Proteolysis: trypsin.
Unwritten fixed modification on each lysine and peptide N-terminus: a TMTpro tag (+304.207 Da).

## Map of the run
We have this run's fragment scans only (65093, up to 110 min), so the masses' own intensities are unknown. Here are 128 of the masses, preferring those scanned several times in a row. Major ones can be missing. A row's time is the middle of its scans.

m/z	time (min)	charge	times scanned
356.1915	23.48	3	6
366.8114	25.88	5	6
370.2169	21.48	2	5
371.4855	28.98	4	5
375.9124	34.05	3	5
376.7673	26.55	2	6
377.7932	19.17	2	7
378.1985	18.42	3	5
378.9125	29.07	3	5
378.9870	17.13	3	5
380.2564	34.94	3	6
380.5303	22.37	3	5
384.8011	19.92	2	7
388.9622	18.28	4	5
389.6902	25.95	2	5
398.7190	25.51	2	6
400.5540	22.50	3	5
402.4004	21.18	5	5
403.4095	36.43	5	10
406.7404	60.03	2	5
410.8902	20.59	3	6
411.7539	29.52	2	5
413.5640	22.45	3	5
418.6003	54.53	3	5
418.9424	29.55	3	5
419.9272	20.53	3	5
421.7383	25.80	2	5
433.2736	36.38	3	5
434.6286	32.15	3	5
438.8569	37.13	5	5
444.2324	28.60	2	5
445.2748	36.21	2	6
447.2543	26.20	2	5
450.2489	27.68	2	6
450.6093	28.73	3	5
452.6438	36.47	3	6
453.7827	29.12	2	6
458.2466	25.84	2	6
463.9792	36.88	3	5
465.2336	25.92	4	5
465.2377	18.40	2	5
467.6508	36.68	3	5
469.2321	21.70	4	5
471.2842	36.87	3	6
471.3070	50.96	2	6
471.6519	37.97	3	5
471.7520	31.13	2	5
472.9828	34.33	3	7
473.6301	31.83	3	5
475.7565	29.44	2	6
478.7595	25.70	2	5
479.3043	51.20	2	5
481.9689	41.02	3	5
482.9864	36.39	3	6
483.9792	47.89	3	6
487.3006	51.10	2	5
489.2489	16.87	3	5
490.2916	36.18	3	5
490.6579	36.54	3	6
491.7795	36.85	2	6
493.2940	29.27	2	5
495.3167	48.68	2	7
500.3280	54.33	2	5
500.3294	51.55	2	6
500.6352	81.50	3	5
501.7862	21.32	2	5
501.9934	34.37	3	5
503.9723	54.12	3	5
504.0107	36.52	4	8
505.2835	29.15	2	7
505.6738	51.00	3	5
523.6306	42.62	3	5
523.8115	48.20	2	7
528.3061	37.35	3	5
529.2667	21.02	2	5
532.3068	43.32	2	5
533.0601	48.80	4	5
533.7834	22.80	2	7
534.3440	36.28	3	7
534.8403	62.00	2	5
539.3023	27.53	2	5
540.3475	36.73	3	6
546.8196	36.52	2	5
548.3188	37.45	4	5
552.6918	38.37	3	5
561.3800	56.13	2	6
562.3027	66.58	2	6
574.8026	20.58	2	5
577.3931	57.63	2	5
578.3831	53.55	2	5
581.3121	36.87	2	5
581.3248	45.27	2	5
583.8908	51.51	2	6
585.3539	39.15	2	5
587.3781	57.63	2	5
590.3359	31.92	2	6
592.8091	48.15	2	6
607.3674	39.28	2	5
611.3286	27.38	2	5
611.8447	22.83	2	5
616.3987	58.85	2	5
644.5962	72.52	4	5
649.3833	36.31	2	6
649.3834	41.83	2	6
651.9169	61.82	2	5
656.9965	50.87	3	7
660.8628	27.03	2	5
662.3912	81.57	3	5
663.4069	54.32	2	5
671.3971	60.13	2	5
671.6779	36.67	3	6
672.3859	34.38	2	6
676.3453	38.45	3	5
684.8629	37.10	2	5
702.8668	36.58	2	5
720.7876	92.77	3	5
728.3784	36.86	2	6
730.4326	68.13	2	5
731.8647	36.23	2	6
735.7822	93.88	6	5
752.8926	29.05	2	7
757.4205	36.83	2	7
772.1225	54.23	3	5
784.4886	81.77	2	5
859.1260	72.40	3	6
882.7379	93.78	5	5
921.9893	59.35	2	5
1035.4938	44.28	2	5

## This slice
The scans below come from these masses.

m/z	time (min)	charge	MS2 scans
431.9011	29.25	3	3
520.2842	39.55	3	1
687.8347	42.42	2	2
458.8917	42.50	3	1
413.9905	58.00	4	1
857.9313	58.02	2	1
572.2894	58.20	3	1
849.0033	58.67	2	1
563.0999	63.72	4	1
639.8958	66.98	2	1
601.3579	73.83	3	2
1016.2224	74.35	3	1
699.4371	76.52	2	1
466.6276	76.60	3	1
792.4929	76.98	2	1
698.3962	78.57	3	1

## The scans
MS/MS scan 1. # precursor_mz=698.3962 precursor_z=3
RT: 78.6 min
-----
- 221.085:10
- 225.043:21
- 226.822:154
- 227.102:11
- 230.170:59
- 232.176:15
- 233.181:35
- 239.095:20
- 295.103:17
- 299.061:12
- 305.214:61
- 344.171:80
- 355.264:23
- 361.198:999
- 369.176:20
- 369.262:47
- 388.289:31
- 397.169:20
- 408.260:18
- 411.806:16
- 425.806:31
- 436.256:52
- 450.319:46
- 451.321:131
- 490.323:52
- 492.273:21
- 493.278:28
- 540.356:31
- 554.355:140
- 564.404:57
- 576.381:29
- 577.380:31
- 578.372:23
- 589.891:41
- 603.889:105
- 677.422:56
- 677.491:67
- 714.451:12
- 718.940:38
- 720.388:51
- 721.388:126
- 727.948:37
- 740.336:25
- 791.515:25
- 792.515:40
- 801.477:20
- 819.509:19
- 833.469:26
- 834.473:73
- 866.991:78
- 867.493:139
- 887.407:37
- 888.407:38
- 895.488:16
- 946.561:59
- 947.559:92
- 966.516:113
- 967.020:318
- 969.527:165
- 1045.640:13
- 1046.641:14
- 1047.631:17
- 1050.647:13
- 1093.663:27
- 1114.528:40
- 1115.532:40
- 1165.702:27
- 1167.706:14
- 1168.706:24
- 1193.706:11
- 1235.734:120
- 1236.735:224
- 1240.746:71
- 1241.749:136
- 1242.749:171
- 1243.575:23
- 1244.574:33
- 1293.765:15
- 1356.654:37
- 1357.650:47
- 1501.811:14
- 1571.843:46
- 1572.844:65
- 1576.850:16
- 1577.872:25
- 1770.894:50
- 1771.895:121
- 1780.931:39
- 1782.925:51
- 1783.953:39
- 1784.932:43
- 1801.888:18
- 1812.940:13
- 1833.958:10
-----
Identified fragments:
mz,ion
361.198,y2
554.355,b4++
867.493,b9++ M+1
603.889,b5++
344.171,y2-NH3
866.991,b9++
305.214,whole tag
677.422,b6++
490.323,b3++
369.262,b1++
1357.650,y10 M+1
1115.532,y8 M+1
1114.528,y8
718.940,b7-H2O++
888.407,y6 M+1
887.407,y6
1356.654,y10
727.948,b7++
1244.574,y9 M+1
425.806,b2++
740.336,y5
1243.575,y9
Ranked matches:
#1 KIEQVFTYDWR | very high

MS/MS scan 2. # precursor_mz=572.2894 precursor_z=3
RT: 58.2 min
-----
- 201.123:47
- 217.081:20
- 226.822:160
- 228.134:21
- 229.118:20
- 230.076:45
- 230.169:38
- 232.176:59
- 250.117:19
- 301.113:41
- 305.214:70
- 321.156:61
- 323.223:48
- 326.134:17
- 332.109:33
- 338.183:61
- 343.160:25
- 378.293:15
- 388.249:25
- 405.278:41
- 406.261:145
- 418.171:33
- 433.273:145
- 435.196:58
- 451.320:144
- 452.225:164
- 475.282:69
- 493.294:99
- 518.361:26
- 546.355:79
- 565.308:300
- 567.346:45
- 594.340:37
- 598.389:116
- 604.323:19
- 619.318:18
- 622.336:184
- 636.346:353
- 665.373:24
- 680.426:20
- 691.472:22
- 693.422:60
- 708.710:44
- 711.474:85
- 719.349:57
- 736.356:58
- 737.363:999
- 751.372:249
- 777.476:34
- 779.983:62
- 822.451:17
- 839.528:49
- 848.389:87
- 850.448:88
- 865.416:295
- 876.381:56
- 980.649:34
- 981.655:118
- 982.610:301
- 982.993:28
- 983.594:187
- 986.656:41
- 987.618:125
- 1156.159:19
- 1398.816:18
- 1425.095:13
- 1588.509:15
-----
Identified fragments:
mz,ion
737.363,b4
636.346,y5
565.308,y4
865.416,y7
751.372,y6
622.336,b3
452.225,y3
406.261,b1
493.294,b2
850.448,b5
848.389,y7-NH3
305.214,whole tag
475.282,b2-H2O
338.183,y2
321.156,y2-NH3
435.196,y3-NH3
719.349,b4-H2O
201.123,internal DI-CO
230.076,internal ND
301.113,internal NDA
594.340,a3
332.109,internal SED
343.160,internal DIN
228.134,internal IN
217.081,internal SE
229.118,internal DI
604.323,b3-H2O
619.318,y5-NH3
822.451,a5
Ranked matches:
#1 TSEDINDALNYR | very high

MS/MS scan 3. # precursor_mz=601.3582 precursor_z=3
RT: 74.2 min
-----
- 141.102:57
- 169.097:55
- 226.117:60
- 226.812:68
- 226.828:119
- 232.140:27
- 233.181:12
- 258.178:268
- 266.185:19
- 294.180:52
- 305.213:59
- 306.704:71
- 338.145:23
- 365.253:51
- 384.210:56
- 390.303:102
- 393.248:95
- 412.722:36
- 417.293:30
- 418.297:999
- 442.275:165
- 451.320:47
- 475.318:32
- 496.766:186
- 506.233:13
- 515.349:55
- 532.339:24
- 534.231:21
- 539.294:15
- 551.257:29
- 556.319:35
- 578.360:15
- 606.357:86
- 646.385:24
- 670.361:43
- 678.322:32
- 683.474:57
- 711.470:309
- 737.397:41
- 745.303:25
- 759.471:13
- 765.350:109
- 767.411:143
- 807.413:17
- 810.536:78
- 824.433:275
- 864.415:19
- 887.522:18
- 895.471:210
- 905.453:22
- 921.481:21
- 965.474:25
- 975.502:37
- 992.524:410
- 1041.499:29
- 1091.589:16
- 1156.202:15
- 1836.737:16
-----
Identified fragments:
mz,ion
418.297,b1
992.524,y10
711.470,b4
824.433,y8
895.471,y9
496.766,y10++
442.275,y4
767.411,y7
390.303,a1
393.248,internal PPVV
810.536,b5
226.117,internal PAG
305.213,whole tag
683.474,a4
141.102,internal PA-CO
384.210,y7++
515.349,b2
169.097,internal PA
294.180,internal PPV
670.361,y6
975.502,y10-NH3
412.722,y8++
556.319,y5
551.257,internal PAGPNN
232.140,y2
807.413,y8-NH3
1091.589,y11
539.294,y5-NH3
Ranked matches:
#1 LPPVVPAGPNNPLGR | very high

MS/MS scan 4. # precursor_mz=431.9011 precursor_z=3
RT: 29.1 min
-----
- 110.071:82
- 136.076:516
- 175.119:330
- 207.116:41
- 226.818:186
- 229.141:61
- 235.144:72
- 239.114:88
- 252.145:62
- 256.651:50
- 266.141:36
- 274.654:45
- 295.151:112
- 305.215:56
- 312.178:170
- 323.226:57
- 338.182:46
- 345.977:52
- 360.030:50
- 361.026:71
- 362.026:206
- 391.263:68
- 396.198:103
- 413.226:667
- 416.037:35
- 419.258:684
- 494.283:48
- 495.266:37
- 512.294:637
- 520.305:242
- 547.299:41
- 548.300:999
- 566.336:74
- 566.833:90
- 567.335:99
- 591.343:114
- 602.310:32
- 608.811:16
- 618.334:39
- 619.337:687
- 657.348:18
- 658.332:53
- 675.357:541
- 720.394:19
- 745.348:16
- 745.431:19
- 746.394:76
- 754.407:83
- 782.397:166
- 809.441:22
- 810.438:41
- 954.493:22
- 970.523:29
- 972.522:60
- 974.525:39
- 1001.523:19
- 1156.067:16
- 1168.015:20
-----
Identified fragments:
mz,ion
548.300,b2
619.337,b3
419.258,b1
413.226,y3
512.294,y4
675.357,y5
136.076,Y immonium
175.119,y1
520.305,a2
312.178,y2
782.397,b4
591.343,a3
295.151,y2-NH3
396.198,y3-NH3
239.114,internal TH
754.407,a4
110.071,H immonium
746.394,y6
391.263,a1
305.215,whole tag
658.332,y5-NH3
256.651,y4++
494.283,y4-H2O
338.182,y5++
207.116,y3++
495.266,y4-NH3
602.310,b3-NH3
657.348,y5-H2O
Ranked matches:
#1 NEAYVTHR | very high

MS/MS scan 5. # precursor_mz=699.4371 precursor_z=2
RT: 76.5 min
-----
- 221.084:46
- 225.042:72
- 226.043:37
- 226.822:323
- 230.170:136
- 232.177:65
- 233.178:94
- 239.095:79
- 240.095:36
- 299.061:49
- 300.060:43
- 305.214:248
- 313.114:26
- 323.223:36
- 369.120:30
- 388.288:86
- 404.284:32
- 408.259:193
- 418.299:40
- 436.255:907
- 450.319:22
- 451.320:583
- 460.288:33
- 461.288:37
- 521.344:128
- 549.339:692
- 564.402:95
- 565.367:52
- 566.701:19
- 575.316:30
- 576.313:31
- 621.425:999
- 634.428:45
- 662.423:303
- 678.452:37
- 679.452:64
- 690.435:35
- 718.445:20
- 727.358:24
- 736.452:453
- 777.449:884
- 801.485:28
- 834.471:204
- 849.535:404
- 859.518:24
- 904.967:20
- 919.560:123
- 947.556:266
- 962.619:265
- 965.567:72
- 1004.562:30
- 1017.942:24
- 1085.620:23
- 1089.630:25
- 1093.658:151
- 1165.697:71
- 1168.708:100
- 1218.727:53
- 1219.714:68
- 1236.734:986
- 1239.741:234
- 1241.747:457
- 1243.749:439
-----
Identified fragments:
mz,ion
621.425,y3
436.255,b1
777.449,b4
549.339,b2
451.320,y1
736.452,y4
849.535,y5
662.423,b3
947.556,b6
962.619,y6
305.214,whole tag
834.471,b5
408.259,a1
521.344,a2
919.560,a6
564.402,y2
634.428,a3
690.435,precursor-H2O++
718.445,y4-H2O
Ranked matches:
#1 MIIDGLK | very high

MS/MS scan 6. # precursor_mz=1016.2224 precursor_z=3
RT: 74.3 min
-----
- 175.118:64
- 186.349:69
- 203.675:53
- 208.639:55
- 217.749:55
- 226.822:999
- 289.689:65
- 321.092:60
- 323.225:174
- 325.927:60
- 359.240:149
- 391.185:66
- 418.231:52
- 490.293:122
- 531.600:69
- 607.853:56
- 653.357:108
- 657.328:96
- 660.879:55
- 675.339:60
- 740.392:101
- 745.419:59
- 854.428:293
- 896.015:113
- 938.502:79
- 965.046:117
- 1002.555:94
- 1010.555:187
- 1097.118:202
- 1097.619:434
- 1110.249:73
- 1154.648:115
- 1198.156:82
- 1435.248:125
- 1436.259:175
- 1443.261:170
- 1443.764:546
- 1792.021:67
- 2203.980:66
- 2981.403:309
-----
Identified fragments: no assignments
Ranked matches: unknown

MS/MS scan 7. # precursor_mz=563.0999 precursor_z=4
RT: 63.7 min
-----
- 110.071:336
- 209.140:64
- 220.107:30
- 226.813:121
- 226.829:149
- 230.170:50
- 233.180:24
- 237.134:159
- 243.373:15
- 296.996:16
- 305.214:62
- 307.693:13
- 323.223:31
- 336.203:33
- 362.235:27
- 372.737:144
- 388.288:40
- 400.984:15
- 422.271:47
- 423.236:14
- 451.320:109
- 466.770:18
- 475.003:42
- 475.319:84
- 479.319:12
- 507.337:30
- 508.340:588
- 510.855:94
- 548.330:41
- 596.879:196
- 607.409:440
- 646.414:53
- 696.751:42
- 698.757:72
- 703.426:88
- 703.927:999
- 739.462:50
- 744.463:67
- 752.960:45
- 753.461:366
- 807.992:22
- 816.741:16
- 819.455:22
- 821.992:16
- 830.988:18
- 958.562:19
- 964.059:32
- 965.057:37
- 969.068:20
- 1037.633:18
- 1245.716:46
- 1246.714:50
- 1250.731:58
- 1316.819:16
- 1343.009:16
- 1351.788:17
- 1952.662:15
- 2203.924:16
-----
Identified fragments:
mz,ion
703.927,b8++
508.340,y2
607.409,y3
753.461,b9++
110.071,H immonium
596.879,b6++
237.134,internal VH
372.737,y4++
451.320,y1
510.855,b4++
475.319,b2
744.463,y4
209.140,internal VH-CO
305.214,whole tag
646.414,b7++
422.271,y5++
548.330,b10+++
336.203,internal VHV
362.235,b1
958.562,y6
821.992,b10++
Ranked matches:
#1 GLLKGDVDVHVGK | very high

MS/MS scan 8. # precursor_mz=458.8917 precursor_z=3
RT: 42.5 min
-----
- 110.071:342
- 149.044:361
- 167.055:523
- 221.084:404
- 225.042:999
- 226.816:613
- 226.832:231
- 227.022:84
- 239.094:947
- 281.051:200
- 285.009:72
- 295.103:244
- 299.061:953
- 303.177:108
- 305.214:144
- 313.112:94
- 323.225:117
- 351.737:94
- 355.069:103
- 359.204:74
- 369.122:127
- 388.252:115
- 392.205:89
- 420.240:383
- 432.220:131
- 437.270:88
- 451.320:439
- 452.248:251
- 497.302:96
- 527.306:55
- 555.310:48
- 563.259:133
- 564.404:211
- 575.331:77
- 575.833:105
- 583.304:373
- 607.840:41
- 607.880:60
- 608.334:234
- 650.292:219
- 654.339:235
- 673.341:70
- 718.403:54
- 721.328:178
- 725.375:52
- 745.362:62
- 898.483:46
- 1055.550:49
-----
Identified fragments:
mz,ion
420.240,b1
583.304,b2
654.339,b3
650.292,y5
721.328,y6
305.214,whole tag
563.259,y4
432.220,y3
303.177,y2
725.375,b4
555.310,a2
Ranked matches:
#1 DYAASMEQR | very high

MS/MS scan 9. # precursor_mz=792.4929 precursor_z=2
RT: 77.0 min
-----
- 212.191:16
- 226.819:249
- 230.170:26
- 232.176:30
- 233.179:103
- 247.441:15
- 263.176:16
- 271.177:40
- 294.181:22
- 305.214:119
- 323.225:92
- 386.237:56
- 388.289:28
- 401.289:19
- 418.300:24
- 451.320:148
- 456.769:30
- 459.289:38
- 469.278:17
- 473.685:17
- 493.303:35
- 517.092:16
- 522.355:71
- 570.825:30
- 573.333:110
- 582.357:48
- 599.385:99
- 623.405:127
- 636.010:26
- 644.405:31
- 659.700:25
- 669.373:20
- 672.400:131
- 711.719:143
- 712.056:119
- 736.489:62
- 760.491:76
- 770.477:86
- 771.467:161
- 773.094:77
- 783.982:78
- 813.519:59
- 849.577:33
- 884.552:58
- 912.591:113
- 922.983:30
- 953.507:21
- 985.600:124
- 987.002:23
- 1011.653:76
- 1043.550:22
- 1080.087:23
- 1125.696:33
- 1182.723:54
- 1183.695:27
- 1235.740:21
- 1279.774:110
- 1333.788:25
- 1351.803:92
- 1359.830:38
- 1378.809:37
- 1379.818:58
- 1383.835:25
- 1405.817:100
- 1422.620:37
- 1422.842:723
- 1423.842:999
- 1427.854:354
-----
Identified fragments:
mz,ion
771.467,b5
672.400,b4
985.600,b7
305.214,whole tag
912.591,y8
573.333,b3
1279.774,b10-NH3
599.385,y5
783.982,precursor-NH3++
1011.653,y9
813.519,y7
884.552,b6
1182.723,y11
582.357,y5-NH3
271.177,y2-NH3
459.289,b2
1125.696,y10
644.405,a4
1183.695,b9
401.289,y3
Ranked matches:
#1 PGNVVLTPTILR | very high

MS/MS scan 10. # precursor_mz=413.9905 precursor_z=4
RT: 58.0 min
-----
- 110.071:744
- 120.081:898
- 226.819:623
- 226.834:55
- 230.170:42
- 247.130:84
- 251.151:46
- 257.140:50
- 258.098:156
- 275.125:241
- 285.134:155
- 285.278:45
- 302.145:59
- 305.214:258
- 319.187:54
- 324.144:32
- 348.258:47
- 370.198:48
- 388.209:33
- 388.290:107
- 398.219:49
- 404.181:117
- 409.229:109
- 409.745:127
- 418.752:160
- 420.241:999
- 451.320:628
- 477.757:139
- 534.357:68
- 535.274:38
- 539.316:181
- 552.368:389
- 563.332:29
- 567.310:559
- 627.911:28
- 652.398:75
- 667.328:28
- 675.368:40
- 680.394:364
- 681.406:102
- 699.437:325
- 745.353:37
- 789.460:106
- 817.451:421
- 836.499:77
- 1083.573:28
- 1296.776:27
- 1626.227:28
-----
Identified fragments:
mz,ion
420.241,b1
120.081,F immonium
110.071,H immonium
451.320,y1
567.310,b2
817.451,b4
552.368,y2
680.394,b3
699.437,y3
305.214,whole tag
275.125,internal HH
539.316,a2
418.752,y4++
285.134,internal HF
477.757,b5++
409.745,y4-H2O++
409.229,b4++
789.460,a4
247.130,internal HH-CO
836.499,y4
652.398,a3
534.357,y2-H2O
257.140,internal HF-CO
398.219,internal FIH
251.151,internal IH
535.274,internal FIHH
388.209,internal IHH
1083.573,b6-H2O
Ranked matches:
#1 DFIHHFTK | very high

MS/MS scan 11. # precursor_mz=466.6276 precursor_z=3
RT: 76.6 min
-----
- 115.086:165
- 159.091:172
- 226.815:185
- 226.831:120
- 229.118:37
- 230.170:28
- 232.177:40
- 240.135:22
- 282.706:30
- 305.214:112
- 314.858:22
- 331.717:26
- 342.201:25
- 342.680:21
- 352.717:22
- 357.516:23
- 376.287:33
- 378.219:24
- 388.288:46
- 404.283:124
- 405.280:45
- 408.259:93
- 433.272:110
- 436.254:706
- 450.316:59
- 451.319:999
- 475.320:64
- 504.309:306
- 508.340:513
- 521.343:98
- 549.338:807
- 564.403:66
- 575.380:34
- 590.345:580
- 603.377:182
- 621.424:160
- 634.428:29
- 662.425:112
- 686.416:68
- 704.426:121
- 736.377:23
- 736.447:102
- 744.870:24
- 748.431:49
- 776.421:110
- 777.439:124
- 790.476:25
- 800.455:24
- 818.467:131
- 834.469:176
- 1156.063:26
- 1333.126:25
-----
The same neutral mass as scan 5, at another charge and at about the same time. The peaks in common include that scan's b1, b2, b3, b5, y1, y2, y3 and y4.
Identified fragments:
mz,ion
451.319,y1
549.338,b2
436.254,b1
834.469,b5
621.424,y3
305.214,whole tag
662.425,b3
736.447,y4
521.343,a2
408.259,a1
564.403,y2
229.118,internal ID
282.706,y2++
634.428,a3
342.201,internal IID
Ranked matches:
#1 MIIDGLK | very high

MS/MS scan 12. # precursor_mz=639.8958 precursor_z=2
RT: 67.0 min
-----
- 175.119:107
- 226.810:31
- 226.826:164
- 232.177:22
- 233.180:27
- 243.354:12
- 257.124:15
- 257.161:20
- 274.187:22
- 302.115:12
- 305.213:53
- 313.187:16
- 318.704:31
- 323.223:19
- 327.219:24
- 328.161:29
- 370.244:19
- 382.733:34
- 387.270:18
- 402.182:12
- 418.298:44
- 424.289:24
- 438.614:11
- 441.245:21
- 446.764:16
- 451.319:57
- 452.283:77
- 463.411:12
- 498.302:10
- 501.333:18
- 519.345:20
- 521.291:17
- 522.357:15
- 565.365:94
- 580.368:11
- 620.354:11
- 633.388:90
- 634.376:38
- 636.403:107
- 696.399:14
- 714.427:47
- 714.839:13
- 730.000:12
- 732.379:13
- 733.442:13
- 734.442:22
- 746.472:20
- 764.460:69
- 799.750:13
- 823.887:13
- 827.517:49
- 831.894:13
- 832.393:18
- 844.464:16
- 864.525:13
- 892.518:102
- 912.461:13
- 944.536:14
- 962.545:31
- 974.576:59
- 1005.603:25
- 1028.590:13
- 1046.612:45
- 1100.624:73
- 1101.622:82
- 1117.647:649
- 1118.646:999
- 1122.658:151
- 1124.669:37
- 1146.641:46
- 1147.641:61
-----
Identified fragments:
mz,ion
175.119,y1
636.403,b3
892.518,b5
565.365,b2
452.283,b1
764.460,b4
305.213,whole tag
714.427,y6
1005.603,b6
424.289,a1
274.187,y2
257.161,y2-NH3
370.244,y3-NH3
387.270,y3
864.525,a5
498.302,y4-NH3
Ranked matches:
#1 FIAQQIVR | very high

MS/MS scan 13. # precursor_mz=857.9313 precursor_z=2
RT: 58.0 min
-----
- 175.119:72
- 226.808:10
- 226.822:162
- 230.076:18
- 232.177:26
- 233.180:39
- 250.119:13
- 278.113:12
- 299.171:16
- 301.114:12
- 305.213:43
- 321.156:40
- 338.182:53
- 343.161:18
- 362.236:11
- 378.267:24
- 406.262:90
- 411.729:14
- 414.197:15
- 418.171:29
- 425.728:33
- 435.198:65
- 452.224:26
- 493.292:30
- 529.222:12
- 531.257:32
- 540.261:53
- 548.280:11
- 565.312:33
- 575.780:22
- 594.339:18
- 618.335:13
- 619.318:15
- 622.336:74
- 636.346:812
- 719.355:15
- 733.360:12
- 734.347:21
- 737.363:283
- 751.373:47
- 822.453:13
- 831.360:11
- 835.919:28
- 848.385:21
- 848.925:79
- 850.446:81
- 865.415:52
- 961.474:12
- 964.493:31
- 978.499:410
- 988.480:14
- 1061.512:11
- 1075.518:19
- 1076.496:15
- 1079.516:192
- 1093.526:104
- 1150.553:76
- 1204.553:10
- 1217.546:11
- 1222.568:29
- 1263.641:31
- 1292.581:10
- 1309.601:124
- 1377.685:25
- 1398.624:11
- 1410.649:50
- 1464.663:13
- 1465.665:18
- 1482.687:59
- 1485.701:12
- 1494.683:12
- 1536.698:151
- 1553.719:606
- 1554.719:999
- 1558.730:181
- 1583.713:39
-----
Same neutral mass as scan 2, at another charge and at about the same time. Shared peaks include scan 2's b4, b5, y2, y3, y4, y5, y6 and y7.
Identified fragments:
mz,ion
636.346,y5
978.499,y8
737.363,b4
1079.516,b7
1309.601,y11
1093.526,y9
406.262,b1
850.446,b5
848.925,precursor-H2O++
1150.553,b8
622.336,b3
175.119,y1
435.198,y3-NH3
338.182,y2
865.415,y7
751.373,y6
305.213,whole tag
321.156,y2-NH3
565.312,y4
1263.641,b9
964.493,b6
493.292,b2
1222.568,y10
452.224,y3
1377.685,b10
378.267,a1
734.347,y6-NH3
848.385,y7-NH3
1075.518,y9-H2O
343.161,internal DIN
594.339,a3
230.076,internal ND
299.171,internal ALN
414.197,internal INDA
619.318,y5-NH3
1076.496,y9-NH3
719.355,b4-H2O
822.453,a5
250.119,internal NY-CO
961.474,y8-NH3
278.113,internal NY
301.114,internal NDA
733.360,y6-H2O
1061.512,b7-H2O
548.280,y4-NH3
1292.581,y11-NH3
1204.553,y10-H2O
Ranked matches:
#1 TSEDINDALNYR | very high

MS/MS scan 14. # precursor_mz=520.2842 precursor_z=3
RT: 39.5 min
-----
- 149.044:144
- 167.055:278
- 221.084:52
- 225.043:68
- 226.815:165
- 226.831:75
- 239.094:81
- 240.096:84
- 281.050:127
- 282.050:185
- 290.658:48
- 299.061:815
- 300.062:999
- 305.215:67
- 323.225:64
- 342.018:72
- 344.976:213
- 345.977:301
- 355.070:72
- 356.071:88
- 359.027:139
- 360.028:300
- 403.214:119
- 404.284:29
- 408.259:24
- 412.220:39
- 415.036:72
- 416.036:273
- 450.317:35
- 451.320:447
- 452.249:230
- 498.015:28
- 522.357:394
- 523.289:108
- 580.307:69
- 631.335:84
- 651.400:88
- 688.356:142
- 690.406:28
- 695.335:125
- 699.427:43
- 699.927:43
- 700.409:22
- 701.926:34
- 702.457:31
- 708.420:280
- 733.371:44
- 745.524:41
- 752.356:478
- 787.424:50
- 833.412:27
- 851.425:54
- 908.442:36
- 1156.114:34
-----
Identified fragments:
mz,ion
752.356,b5
451.320,y1
522.357,y2
708.420,y4
452.249,b1
688.356,b5-CH4SO
695.335,b4
523.289,b2
651.400,y3
631.335,b4-CH4SO
580.307,b3
305.215,whole tag
851.425,b6
787.424,b6-CH4SO
908.442,b7
690.406,y4-H2O
833.412,b6-H2O
Ranked matches:
#1 M[+15.9949]AGDGVGEAK | very high

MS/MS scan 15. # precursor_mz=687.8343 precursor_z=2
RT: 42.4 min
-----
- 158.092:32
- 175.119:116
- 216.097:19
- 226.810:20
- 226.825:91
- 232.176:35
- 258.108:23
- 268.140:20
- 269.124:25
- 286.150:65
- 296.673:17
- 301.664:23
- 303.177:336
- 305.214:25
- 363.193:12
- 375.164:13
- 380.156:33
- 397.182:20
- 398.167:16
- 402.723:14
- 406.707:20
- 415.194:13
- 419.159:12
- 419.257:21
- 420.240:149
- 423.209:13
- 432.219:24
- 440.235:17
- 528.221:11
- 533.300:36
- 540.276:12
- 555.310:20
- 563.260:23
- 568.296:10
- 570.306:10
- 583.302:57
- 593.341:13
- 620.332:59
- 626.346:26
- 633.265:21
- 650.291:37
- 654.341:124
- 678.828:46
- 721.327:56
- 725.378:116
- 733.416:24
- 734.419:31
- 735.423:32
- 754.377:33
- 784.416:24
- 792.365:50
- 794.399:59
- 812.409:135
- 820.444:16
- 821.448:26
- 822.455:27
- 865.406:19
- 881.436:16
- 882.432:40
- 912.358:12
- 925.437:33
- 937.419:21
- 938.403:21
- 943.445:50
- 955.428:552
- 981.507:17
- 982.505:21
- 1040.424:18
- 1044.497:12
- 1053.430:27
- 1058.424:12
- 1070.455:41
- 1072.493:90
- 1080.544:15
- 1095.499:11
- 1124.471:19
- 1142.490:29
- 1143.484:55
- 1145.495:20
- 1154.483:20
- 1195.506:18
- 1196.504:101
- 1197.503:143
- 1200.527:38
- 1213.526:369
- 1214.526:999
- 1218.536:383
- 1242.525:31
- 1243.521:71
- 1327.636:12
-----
The same neutral mass as scan 8, at another charge and at about the same time. Shared peaks include scan 8's b2, b3, b4, y2, y3, y4, y5 and y6.
Identified fragments:
mz,ion
955.428,y8
303.177,y2
420.240,b1
812.409,b5
654.341,b3
175.119,y1
725.378,b4
1072.493,b7
286.150,y2-NH3
794.399,b5-H2O
583.302,b2
721.327,y6
792.365,y7
943.445,b6
678.828,precursor-H2O++
650.291,y5
925.437,b6-H2O
158.092,y1-NH3
626.346,a3
305.214,whole tag
432.219,y3
784.416,a5
563.260,y4
937.419,y8-H2O
633.265,y5-NH3
938.403,y8-NH3
555.310,a2
415.194,y3-NH3
419.159,internal ASME
1044.497,a7
Ranked matches:
#1 DYAASMEQR | very high
Apparently also in the isolation window: NNSLSQEVQNAQHQR (3+, m/z 686.35): y3 440.235, b2 533.300, y4 568.296, b3 620.332, b4 733.416, b5 820.444, y7 881.436

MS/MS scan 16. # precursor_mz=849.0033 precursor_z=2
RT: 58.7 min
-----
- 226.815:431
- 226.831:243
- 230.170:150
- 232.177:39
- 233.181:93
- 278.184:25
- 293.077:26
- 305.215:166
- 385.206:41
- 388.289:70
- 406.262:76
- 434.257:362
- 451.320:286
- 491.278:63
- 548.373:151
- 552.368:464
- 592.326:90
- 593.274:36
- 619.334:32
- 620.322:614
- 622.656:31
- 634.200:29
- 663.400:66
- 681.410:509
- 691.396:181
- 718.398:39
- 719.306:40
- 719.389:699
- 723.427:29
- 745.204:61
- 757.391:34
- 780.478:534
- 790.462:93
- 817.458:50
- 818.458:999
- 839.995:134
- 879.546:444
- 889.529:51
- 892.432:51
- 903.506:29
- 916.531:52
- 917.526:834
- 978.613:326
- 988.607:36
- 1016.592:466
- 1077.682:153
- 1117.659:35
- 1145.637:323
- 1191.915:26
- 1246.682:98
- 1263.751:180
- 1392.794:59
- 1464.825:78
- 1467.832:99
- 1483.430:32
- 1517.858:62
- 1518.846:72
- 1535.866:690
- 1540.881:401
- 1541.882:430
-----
Identified fragments:
mz,ion
818.458,b5
917.526,b6
719.389,b4
620.322,b3
780.478,y4
681.410,y3
1016.592,b7
552.368,y2
879.546,y5
434.257,b1
978.613,y6
1145.637,b8
451.320,y1
691.396,a4
1263.751,y9
305.215,whole tag
1077.682,y7
839.995,precursor-H2O++
1246.682,b9
790.462,a5
592.326,a3
406.262,a1
663.400,y3-H2O
491.278,b2
889.529,a6
385.206,internal GEVV
Ranked matches:
#1 EGEVVVVETK | very high

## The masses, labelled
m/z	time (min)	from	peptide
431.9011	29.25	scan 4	NEAYVTHR
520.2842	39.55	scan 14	M[+15.9949]AGDGVGEAK
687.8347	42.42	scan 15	DYAASMEQR
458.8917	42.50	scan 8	DYAASMEQR
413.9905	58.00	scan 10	DFIHHFTK
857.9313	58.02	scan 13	TSEDINDALNYR
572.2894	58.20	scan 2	TSEDINDALNYR
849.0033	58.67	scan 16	EGEVVVVETK
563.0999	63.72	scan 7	GLLKGDVDVHVGK
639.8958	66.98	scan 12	FIAQQIVR
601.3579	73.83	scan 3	LPPVVPAGPNNPLGR
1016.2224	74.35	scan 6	not assigned
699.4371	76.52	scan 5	MIIDGLK
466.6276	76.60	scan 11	MIIDGLK
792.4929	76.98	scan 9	PGNVVLTPTILR
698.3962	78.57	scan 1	KIEQVFTYDWR